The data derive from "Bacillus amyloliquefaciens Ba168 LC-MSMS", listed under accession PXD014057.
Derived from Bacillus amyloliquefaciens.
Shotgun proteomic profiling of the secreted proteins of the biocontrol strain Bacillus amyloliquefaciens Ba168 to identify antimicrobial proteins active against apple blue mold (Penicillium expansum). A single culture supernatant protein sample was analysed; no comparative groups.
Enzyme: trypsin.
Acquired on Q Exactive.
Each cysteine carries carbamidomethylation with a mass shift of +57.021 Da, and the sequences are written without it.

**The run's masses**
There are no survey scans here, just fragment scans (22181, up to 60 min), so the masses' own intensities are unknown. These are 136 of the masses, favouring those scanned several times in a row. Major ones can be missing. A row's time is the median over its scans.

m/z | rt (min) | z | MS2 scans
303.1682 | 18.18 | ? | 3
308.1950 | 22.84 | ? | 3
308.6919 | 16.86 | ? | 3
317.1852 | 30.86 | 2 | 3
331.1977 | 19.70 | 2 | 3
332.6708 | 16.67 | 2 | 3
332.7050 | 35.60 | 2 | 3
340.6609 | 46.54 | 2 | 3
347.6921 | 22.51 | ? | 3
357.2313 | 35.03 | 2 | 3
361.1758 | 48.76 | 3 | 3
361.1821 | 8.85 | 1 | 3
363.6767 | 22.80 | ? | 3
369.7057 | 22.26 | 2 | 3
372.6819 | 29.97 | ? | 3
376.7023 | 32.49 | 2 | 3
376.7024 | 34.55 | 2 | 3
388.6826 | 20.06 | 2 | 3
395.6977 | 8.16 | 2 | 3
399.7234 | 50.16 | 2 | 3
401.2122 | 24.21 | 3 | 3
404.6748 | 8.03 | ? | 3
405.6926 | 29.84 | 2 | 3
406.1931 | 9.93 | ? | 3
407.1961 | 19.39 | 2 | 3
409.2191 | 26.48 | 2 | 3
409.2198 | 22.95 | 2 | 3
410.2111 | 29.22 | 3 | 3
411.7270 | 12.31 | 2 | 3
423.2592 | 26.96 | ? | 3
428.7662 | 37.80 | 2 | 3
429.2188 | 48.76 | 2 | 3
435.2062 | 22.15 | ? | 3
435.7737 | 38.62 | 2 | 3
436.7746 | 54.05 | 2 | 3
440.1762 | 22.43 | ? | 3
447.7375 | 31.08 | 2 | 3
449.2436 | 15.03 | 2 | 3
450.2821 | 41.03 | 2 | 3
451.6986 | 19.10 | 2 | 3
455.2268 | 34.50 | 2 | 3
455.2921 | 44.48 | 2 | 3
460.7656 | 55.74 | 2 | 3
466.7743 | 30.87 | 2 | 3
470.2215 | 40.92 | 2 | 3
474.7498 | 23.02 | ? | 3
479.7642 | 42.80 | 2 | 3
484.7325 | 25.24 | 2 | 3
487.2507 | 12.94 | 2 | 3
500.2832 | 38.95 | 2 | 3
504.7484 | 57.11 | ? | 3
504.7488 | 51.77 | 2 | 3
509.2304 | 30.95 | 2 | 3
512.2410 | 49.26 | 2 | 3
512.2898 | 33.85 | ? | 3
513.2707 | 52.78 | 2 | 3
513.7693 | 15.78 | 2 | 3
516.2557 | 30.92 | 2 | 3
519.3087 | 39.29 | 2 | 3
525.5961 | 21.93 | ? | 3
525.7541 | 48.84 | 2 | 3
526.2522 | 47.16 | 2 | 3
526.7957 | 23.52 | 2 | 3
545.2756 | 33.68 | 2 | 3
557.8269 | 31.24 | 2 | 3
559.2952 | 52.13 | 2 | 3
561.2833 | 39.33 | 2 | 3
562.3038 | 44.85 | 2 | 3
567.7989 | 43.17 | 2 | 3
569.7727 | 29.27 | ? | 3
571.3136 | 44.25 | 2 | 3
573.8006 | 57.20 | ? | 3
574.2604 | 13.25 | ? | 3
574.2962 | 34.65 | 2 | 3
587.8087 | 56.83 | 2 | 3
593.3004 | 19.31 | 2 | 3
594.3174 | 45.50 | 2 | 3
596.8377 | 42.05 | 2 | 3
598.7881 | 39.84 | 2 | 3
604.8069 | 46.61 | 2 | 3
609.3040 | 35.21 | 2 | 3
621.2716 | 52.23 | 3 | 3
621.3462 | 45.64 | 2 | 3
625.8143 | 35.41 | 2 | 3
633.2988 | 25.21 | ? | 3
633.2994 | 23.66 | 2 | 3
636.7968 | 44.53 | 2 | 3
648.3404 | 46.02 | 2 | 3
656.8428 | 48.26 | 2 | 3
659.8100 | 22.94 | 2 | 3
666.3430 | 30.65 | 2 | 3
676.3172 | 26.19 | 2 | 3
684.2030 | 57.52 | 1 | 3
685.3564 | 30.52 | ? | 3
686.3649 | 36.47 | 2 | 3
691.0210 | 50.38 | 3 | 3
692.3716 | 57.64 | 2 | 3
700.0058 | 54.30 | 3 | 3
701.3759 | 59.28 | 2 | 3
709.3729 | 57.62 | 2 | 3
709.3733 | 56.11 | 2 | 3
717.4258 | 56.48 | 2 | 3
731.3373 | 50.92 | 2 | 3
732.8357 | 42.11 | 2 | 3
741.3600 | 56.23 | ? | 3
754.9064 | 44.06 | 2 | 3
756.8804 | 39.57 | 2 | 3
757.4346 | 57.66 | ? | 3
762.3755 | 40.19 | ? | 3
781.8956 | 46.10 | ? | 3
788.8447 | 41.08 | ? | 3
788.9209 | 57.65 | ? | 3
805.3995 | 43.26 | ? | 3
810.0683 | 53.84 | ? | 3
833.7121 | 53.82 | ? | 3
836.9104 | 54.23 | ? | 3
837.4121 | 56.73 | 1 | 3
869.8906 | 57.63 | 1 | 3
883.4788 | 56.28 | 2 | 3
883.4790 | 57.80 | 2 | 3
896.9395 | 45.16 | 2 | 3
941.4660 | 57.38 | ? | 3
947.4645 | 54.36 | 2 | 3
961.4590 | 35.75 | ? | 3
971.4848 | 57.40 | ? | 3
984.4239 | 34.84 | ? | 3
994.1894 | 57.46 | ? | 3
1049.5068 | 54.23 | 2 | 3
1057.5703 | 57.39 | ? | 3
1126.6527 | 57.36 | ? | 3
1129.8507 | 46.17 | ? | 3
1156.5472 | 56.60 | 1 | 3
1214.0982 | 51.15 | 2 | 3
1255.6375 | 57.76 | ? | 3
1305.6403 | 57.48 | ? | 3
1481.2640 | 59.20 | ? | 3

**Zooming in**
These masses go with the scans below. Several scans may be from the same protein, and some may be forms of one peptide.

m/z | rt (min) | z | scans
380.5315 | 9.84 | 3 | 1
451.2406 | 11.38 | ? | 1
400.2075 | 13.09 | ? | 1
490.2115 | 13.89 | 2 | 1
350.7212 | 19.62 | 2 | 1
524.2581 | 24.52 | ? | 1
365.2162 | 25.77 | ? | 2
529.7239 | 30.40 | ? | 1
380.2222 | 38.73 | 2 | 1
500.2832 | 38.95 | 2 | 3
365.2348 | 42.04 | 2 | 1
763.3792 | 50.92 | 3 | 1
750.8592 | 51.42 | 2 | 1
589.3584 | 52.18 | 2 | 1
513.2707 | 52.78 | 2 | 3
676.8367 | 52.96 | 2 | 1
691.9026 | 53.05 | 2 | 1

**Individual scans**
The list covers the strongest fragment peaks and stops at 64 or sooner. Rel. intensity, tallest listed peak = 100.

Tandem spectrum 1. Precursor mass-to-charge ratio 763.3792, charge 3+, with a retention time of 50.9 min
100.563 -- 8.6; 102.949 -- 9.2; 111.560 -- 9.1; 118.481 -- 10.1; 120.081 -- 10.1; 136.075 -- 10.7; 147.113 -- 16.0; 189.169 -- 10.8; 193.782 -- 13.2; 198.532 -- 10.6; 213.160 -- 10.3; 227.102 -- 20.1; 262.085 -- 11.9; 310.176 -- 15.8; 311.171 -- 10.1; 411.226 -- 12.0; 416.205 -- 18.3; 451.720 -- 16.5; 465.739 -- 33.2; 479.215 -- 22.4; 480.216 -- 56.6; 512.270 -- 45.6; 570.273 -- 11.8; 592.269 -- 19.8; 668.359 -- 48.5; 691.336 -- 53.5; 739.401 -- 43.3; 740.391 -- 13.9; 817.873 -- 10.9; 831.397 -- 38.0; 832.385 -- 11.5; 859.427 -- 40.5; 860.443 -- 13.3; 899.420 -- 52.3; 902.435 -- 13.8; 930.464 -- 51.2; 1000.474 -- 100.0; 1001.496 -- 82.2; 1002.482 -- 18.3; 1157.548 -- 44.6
Candidate: VPEHLDPAAASSITCAGVTTYK (99%)
Marked peaks: 136.075 Imm-Y, 147.113 y1, 227.102 int PE, 262.085 int TC, 310.176 y2, 311.171 int PAAA, 411.226 y3, 465.739 b9++, 512.270 y4, 592.269 int PEHLD, 668.359 y6, 691.336 b6, 739.401 y7, 859.427 b8, 899.420 y8, 930.464 b9, 1000.474 y9, 1001.496 b10, 1157.548 b12-H2O

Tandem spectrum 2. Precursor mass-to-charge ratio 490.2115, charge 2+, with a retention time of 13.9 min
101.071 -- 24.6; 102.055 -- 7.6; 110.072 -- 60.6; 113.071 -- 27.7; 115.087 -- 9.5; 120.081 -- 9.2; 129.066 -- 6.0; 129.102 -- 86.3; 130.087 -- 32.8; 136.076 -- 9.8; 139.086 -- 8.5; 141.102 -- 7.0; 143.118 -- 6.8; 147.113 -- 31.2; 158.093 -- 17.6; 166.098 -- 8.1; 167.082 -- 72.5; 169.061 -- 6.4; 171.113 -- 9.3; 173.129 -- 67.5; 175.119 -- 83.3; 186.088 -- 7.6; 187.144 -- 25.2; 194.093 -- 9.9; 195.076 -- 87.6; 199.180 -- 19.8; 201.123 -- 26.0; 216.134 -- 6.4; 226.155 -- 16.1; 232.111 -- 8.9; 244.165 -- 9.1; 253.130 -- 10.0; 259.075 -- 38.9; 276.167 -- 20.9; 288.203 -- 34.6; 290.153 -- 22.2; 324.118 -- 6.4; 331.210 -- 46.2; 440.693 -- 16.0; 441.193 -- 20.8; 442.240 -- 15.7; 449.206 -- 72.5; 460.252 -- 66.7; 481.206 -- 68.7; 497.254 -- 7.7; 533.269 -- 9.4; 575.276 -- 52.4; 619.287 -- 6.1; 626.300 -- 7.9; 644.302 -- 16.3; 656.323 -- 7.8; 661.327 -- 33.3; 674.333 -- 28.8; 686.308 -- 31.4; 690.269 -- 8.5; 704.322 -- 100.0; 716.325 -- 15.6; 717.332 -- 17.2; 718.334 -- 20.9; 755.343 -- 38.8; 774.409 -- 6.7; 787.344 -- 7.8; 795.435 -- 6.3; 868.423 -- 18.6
Candidate: QM[Oxidation]EDEGVR (99%)
Marked peaks: 101.071 a1, 102.055 Imm-E, 158.093 y1-NH3, 175.119 y1, 259.075 b2-NH3, 331.210 y3, 442.240 y4-H2O, 460.252 y4, 481.206 p-H2O++, 575.276 y5, 686.308 y6-H2O, 704.322 y6

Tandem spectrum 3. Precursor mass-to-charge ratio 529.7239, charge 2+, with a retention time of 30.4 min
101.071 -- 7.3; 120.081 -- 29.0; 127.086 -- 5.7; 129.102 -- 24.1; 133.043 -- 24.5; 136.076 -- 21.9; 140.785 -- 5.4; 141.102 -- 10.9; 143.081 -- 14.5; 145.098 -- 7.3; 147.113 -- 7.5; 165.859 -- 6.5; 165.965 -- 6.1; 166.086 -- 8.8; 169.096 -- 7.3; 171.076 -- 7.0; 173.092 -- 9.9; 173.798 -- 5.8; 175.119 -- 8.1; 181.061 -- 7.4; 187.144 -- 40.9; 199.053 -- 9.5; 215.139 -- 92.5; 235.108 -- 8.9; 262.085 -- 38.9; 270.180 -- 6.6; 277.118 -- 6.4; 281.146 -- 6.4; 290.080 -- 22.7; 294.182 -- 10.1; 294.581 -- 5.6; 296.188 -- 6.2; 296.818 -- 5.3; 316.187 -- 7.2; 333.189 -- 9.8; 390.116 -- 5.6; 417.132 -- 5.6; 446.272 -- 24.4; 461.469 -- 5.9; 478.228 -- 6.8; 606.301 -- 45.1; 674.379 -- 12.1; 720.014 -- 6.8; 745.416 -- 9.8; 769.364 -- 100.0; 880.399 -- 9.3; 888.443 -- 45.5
Candidate: CEYCLTGR (99%)
Marked peaks: 133.043 a1, 136.076 Imm-Y, 175.119 y1, 262.085 a2, 290.080 b2, 333.189 y3, 446.272 y4, 606.301 y5, 769.364 y6, 880.399 y7-H2O

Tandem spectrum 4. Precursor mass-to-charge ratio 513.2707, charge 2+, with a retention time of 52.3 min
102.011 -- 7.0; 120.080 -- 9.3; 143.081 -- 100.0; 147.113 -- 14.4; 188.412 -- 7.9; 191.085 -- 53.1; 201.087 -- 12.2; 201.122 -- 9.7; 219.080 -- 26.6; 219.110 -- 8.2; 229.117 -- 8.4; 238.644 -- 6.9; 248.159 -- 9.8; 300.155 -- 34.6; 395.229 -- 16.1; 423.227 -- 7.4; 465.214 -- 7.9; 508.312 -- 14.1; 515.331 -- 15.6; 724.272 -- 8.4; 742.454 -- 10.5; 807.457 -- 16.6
Candidate: SMAEVIFTK (99%)
Marked peaks: 120.080 Imm-F, 147.113 y1, 191.085 a2, 219.080 b2, 248.159 y2, 300.155 int AEV, 395.229 y3, 508.312 y4, 807.457 y7

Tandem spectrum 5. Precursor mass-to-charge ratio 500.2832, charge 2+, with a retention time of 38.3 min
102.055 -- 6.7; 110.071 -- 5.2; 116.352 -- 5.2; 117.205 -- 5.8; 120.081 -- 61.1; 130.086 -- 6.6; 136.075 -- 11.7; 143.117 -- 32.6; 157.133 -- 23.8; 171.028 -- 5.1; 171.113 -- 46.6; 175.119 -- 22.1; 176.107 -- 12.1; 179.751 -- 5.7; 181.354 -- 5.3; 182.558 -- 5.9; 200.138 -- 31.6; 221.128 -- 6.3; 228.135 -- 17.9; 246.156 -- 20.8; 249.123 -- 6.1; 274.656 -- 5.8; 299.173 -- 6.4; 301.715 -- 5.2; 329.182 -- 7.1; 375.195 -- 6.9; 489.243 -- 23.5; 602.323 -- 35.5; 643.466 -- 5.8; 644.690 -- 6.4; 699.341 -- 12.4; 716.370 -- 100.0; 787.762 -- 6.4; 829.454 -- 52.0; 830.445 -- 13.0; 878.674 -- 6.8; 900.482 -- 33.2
Candidate: VAINLNEAR (99%)
Marked peaks: 102.055 Imm-E, 143.117 a2, 171.113 b2, 175.119 y1, 200.138 int IN-CO, 228.135 int IN, 246.156 y2, 299.173 int AIN, 375.195 y3, 489.243 y4, 602.323 y5, 699.341 y6-NH3, 716.370 y6, 829.454 y7

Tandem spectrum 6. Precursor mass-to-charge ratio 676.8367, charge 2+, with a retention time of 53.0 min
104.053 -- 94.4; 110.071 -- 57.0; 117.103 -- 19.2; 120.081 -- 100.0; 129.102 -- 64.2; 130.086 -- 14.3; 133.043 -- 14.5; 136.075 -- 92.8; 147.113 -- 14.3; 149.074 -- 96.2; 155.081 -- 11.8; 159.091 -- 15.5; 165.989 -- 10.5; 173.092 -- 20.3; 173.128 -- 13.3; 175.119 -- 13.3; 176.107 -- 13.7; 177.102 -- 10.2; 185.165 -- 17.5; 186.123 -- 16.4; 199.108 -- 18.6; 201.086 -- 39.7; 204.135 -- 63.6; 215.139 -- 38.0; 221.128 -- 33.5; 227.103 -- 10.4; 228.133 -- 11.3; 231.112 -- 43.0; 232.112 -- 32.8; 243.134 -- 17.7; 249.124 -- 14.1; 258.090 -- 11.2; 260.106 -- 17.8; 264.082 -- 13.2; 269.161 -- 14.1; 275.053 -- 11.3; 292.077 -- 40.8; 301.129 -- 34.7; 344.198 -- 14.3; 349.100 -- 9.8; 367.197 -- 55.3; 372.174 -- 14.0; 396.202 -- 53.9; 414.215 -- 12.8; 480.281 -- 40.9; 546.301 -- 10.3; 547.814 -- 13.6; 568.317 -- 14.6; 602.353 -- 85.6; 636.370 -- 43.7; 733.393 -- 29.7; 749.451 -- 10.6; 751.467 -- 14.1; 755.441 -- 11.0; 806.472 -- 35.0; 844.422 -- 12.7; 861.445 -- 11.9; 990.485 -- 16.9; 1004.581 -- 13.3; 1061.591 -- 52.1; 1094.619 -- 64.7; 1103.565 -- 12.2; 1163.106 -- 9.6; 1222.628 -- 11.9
Candidate: MCGPTGIGVLYGK (99%)
Marked peaks: 104.053 Imm-M, 129.102 y1-H2O, 130.086 y1-NH3, 133.043 Imm-C(cam), 136.075 Imm-Y, 147.113 y1, 186.123 y2-H2O, 204.135 y2, 228.133 int GIG, 264.082 a2, 292.077 b2, 349.100 b3, 367.197 y3, 480.281 y4, 636.370 y6, 749.451 y7, 806.472 y8, 1004.581 y10, 1061.591 y11

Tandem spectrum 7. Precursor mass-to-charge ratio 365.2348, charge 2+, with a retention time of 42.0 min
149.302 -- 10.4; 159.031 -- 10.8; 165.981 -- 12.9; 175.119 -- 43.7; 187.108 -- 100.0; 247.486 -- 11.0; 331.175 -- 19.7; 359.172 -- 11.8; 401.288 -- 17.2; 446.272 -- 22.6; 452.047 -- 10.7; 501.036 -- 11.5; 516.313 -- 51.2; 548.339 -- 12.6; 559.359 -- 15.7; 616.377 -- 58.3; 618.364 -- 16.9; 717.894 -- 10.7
Candidate: LGLSIAR (95%)
Marked peaks: 175.119 y1, 446.272 y4, 559.359 y5, 616.377 y6

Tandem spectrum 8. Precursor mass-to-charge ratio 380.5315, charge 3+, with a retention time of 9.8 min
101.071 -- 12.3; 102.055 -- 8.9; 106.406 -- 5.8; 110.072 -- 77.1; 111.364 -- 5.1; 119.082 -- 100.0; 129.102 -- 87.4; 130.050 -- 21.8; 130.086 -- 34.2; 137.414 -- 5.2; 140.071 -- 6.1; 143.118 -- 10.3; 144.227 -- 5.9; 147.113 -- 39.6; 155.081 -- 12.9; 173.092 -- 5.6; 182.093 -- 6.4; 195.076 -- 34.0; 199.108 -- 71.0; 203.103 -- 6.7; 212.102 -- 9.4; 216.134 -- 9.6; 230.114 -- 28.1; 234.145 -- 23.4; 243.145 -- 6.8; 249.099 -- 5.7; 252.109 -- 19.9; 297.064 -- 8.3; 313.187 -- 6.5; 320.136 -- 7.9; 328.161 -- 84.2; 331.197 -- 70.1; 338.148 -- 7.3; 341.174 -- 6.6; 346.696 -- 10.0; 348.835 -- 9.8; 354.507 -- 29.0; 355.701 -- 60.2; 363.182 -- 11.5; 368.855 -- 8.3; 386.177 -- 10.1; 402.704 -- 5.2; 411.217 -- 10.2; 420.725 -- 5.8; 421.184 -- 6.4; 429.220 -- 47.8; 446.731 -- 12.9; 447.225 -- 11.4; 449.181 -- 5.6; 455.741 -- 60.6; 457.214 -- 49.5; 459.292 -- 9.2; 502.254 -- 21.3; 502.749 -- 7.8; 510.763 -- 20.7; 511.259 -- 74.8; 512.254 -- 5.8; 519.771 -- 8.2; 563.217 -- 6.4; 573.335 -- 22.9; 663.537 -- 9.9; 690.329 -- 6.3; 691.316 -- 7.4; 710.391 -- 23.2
Candidate: TQAEHNKPSK (99%)
Marked peaks: 101.071 Imm-Q, 102.055 Imm-E, 110.072 Imm-H, 129.102 y1-H2O, 130.086 y1-NH3, 147.113 y1, 212.102 b2-H2O, 216.134 y2-H2O, 230.114 b2, 234.145 y2, 243.145 int NK, 252.109 int HN, 313.187 y3-H2O, 320.136 int AEH-H2O, 331.197 y3, 338.148 int AEH, 346.696 y6-H2O++, 355.701 y6++, 411.217 y7-H2O++, 446.731 y8-H2O++, 447.225 y8-NH3++, 455.741 y8++, 459.292 y4, 510.763 y9-H2O++, 511.259 y9-NH3++, 519.771 y9++, 573.335 y5, 710.391 y6

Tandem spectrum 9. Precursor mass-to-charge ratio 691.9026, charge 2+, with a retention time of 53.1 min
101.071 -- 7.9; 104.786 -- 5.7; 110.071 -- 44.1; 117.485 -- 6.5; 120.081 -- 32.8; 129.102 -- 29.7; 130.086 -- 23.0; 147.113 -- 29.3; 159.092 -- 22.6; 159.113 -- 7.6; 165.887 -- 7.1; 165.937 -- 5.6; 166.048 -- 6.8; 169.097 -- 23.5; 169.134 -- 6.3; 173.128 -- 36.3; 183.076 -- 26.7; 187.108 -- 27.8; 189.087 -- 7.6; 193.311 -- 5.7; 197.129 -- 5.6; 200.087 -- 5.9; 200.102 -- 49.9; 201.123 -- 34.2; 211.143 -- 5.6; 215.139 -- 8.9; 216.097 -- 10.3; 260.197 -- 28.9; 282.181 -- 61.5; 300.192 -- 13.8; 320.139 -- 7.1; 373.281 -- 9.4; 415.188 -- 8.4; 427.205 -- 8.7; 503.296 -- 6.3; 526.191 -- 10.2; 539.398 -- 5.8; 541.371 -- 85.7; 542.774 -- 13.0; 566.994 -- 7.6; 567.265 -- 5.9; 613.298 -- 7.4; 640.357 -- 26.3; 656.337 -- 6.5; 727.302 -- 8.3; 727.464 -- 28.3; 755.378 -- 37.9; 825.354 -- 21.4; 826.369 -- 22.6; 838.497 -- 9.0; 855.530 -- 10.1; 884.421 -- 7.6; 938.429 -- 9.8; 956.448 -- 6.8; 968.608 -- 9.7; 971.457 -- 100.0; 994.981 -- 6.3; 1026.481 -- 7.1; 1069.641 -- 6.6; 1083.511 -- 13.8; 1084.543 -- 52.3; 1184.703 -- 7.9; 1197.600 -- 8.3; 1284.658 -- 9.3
Candidate: AQNTLQSVPAILK (99%)
Marked peaks: 101.071 Imm-Q, 129.102 y1-H2O, 130.086 y1-NH3, 147.113 y1, 183.076 b2-NH3, 200.102 b2, 260.197 y2, 282.181 int PAI, 373.281 y3, 415.188 b4, 541.371 y5, 656.337 b6, 727.464 y7, 838.497 y8-NH3, 855.530 y8, 968.608 y9

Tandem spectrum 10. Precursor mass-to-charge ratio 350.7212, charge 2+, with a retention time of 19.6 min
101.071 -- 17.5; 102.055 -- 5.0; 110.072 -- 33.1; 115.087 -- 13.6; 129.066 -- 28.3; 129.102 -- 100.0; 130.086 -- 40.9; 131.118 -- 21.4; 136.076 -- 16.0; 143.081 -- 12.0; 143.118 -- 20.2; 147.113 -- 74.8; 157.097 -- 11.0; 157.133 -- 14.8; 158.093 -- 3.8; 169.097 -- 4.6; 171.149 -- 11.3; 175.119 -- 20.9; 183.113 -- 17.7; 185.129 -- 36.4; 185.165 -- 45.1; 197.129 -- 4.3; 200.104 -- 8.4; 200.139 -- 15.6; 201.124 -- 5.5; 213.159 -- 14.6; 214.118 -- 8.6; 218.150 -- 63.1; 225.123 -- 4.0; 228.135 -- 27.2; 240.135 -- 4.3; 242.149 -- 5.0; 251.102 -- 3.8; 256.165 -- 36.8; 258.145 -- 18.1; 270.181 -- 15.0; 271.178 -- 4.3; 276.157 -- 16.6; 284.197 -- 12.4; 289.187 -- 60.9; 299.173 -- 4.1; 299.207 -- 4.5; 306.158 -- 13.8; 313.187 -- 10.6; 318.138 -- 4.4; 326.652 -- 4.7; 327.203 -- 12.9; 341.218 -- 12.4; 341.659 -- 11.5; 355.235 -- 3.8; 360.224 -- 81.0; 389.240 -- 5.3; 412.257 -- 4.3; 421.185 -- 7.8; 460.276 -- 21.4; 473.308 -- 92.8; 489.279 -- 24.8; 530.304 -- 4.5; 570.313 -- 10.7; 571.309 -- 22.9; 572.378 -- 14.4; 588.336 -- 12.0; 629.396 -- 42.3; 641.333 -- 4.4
Candidate: AGVLAAAK (99%)
Marked peaks: 101.071 a2, 115.087 int AA-CO, 129.066 b2, 129.102 y1-H2O, 130.086 y1-NH3, 143.081 int AA, 147.113 y1, 157.097 int GV, 157.133 int LA-CO, 185.129 int LA, 185.165 int VL-CO, 200.139 a3, 201.124 y2-NH3, 213.159 int VL, 214.118 int AAA, 218.150 y2, 228.135 b3, 256.165 int LAA, 270.181 int GVL, 271.178 y3-H2O, 284.197 int VLA, 289.187 y3, 327.203 int LAAA, 341.218 b4, 355.235 int VLAA, 360.224 y4, 412.257 b5, 473.308 y5, 572.378 y6, 629.396 y7

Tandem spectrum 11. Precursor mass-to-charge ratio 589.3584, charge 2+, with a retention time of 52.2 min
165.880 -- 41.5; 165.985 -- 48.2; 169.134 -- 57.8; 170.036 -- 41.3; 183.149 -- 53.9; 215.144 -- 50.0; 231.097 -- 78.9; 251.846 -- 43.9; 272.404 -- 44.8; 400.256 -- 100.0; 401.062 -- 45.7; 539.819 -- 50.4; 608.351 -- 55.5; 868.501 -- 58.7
Candidate: VPLFIHAPGVK (90%)
Marked peaks: 169.134 a2, 400.256 y4, 539.819 y10++, 608.351 y6, 868.501 y8

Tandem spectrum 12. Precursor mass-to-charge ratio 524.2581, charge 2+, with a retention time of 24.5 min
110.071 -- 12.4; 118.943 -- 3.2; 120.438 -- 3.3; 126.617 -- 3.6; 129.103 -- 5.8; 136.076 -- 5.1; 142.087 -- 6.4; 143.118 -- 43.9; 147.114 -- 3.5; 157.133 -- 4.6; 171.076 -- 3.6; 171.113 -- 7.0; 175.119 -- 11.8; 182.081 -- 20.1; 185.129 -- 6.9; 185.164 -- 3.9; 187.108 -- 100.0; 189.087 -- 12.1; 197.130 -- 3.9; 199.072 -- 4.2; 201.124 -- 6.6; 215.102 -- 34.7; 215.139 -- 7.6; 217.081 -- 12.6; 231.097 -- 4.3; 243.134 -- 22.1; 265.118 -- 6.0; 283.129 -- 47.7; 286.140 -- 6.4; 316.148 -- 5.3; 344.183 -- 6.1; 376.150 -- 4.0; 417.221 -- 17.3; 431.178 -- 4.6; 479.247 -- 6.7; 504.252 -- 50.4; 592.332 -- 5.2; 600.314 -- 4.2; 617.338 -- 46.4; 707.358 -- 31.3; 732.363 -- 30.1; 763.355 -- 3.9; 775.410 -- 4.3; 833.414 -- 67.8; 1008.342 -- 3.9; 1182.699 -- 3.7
Candidate: DVTDLSGGQR (99%)
Marked peaks: 175.119 y1, 187.108 a2, 189.087 int TD-CO, 199.072 int TD-H2O, 201.124 int VT, 215.102 b2, 217.081 int TD, 316.148 b3, 417.221 y4, 431.178 b4, 504.252 y5, 600.314 y6-NH3, 617.338 y6, 732.363 y7, 833.414 y8

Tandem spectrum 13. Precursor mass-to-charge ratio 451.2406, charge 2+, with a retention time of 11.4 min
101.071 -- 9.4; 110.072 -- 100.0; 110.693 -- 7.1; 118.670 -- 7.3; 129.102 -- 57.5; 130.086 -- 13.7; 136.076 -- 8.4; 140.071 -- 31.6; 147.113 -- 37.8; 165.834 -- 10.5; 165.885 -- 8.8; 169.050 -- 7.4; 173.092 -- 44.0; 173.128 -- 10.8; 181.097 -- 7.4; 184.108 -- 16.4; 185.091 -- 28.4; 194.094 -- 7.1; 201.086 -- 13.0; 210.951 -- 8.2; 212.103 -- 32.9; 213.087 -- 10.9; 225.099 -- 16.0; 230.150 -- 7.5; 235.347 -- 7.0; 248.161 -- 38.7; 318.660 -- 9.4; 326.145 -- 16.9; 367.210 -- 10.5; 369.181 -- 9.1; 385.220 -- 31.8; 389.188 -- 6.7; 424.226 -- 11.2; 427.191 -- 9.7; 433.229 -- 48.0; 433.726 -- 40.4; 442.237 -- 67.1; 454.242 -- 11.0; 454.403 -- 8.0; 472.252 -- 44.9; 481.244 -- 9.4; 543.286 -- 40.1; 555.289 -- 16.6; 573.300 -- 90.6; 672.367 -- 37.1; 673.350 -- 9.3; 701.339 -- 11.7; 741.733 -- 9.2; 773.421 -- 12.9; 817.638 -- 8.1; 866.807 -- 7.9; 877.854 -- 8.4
Candidate: QTVTSHTK (99%)
Marked peaks: 101.071 a1, 110.072 Imm-H, 129.102 y1-H2O, 130.086 y1-NH3, 147.113 y1, 212.103 b2-H2O, 213.087 b2-NH3, 225.099 int SH, 230.150 y2-H2O, 248.161 y2, 318.660 b6-H2O++, 326.145 int TSH, 367.210 y3-H2O, 369.181 b7-H2O++, 385.220 y3, 427.191 int TSHT, 442.237 p-H2O++, 454.242 y4-H2O, 472.252 y4, 555.289 y5-H2O, 573.300 y5, 672.367 y6, 773.421 y7

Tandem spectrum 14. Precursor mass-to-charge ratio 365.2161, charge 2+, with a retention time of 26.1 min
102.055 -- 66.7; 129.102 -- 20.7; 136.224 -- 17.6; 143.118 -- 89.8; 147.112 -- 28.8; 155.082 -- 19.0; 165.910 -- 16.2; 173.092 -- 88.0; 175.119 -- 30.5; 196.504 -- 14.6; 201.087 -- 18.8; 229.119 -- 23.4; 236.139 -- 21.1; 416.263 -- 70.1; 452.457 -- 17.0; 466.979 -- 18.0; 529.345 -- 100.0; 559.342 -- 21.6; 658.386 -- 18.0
Candidate: AEIIAGR (80%)
Marked peaks: 102.055 Imm-E, 173.092 a2, 175.119 y1, 201.087 b2, 416.263 y4, 529.345 y5, 658.386 y6

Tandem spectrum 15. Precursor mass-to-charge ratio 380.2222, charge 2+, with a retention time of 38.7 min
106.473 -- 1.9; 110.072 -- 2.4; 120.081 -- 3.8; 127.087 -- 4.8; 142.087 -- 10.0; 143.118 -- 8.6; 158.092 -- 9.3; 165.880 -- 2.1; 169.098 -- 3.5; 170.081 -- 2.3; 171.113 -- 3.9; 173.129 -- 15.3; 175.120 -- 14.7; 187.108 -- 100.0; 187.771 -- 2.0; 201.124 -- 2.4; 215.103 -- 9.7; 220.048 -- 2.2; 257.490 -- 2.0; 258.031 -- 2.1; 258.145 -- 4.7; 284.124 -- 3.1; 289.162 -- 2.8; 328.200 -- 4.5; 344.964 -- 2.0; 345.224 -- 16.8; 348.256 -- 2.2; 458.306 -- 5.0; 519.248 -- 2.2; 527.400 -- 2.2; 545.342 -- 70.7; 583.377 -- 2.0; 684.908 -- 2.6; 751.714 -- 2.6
Candidate: DVSIGLR (99%)
Marked peaks: 143.118 int IG-CO, 158.092 y1-NH3, 171.113 int IG, 173.129 int SI-CO, 175.120 y1, 187.108 a2, 201.124 int SI, 215.103 b2, 258.145 int SIG, 284.124 b3-H2O, 328.200 y3-NH3, 345.224 y3, 458.306 y4, 545.342 y5

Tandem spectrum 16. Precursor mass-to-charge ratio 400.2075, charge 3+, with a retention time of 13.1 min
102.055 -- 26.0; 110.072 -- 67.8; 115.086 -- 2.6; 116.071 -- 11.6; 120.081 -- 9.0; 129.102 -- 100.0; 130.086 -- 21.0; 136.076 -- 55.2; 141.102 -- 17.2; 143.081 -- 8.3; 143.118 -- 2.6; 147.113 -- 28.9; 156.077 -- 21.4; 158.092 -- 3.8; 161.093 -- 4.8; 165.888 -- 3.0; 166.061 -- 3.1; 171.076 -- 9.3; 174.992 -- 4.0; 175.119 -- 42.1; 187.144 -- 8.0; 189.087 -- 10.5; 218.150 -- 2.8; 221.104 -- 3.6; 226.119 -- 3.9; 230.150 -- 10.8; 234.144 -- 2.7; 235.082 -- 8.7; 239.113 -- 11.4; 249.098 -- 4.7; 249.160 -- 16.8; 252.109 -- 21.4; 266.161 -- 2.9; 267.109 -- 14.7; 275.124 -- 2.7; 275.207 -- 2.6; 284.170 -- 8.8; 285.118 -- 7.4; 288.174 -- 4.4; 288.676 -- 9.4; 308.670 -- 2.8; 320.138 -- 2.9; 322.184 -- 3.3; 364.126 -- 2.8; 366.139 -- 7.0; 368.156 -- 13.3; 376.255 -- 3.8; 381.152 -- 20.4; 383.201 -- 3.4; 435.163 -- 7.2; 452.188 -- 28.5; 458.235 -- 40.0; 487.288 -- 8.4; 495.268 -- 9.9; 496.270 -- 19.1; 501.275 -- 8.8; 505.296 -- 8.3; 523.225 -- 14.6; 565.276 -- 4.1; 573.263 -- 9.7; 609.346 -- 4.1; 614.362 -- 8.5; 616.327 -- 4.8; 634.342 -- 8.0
Candidate: NHEALEETKK (99%)
Marked peaks: 102.055 Imm-E, 110.072 Imm-H, 129.102 y1-H2O, 130.086 y1-NH3, 147.113 y1, 235.082 b2-NH3, 252.109 b2, 275.207 y2, 308.670 y5-H2O++, 364.126 b3-NH3, 376.255 y3, 381.152 b3, 435.163 b4-NH3, 452.188 b4, 487.288 y4-H2O, 505.296 y4, 565.276 b5, 616.327 y5-H2O, 634.342 y5

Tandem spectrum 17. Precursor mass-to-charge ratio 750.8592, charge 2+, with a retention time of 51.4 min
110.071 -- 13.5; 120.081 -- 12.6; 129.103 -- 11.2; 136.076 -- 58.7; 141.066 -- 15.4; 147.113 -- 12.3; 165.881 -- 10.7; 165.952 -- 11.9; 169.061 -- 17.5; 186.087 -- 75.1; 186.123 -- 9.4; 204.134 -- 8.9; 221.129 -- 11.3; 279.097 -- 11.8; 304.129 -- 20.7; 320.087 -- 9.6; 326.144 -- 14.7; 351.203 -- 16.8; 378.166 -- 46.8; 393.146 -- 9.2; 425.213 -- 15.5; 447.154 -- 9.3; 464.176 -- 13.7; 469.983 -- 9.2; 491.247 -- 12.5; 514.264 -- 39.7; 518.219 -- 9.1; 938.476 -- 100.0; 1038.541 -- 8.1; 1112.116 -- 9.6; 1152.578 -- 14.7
Candidate: ANYDVPNNVYFGK (99%)
Marked peaks: 120.081 Imm-F, 129.103 y1-H2O, 136.076 Imm-Y, 147.113 y1, 169.061 b2-NH3, 186.087 b2, 186.123 y2-H2O, 204.134 y2, 279.097 int YD, 326.144 int PNN, 351.203 y3, 378.166 int YDV, 425.213 int VPNN, 447.154 b4-NH3, 464.176 b4, 514.264 y4, 938.476 y8, 1152.578 y10

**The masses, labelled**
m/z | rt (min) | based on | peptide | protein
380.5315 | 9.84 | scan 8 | TQAEHNKPSK | ftsA
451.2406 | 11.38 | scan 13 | QTVTSHTK | sufS
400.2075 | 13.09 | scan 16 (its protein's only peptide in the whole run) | NHEALEETKK | fadH (rests on one peptide)
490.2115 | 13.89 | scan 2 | QM[Oxidation]EDEGVR | Arabinogalactan endo-beta-1,4-galactanase (A0AAP3YED0)
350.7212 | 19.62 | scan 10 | AGVLAAAK | Arabinogalactan endo-beta-1,4-galactanase (A0AAP3YED0)
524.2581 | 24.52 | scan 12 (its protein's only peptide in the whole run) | DVTDLSGGQR | Heme ABC transporter ATP-binding protein (A0AAP7N5Y8) (rests on one peptide)
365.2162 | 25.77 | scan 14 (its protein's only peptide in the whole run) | AEIIAGR (uncertain) | LLM class flavin-dependent oxidoreductase (A0AAP4DJX3), if the peptide is right (rests on one peptide)
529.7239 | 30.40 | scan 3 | CEYCLTGR | Alcohol dehydrogenase (A0AAP7TCC7)
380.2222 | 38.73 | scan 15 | DVSIGLR | ftsA
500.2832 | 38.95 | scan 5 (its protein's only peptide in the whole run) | VAINLNEAR | pcp (rests on one peptide)
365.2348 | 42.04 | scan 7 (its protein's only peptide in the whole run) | LGLSIAR | Tetratricopeptide repeat protein (A0A9Q3LEP5) (rests on one peptide)
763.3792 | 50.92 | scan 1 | VPEHLDPAAASSITCAGVTTYK | Alcohol dehydrogenase (A0AAP7TCC7)
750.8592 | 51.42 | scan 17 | ANYDVPNNVYFGK | Glycerol phosphate lipoteichoic acid synthase (A0AAP7N4S3)
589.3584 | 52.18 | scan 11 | VPLFIHAPGVK | Glycerol phosphate lipoteichoic acid synthase (A0AAP7N4S3)
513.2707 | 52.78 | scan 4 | SMAEVIFTK | sufS
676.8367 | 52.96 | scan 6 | MCGPTGIGVLYGK | sufS
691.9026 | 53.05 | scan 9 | AQNTLQSVPAILK | Glycerol phosphate lipoteichoic acid synthase (A0AAP7N4S3)

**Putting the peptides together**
- Scans 1 and 3: 2 peptides of Alcohol dehydrogenase (BKP66_00430, A0AAP7TCC7). These scans cover residues 92-99 and 131-152 of its 338 residues.
- Scans 2 and 10: 2 peptides of Arabinogalactan endo-beta-1,4-galactanase (PV946_10400, A0AAP3YED0). These scans cover residues 49-56 and 109-116 of its 370 residues.
- Scans 4, 6 and 13: 3 peptides of Cysteine desulfurase (sufS, A0AAP3YHT3). These scans cover residues 82-90, 157-164 and 225-237 of its 406 residues.
- Scans 8 and 15: 2 peptides of Cell division protein FtsA (ftsA, A0AAP7TCE5). These scans cover residues 240-246 and 418-427 of its 437 residues.
- Scans 9, 11 and 17: 3 peptides of Glycerol phosphate lipoteichoic acid synthase (BKP66_18270, A0AAP7N4S3). These scans cover residues 229-241, 321-333 and 503-513 of its 645 residues.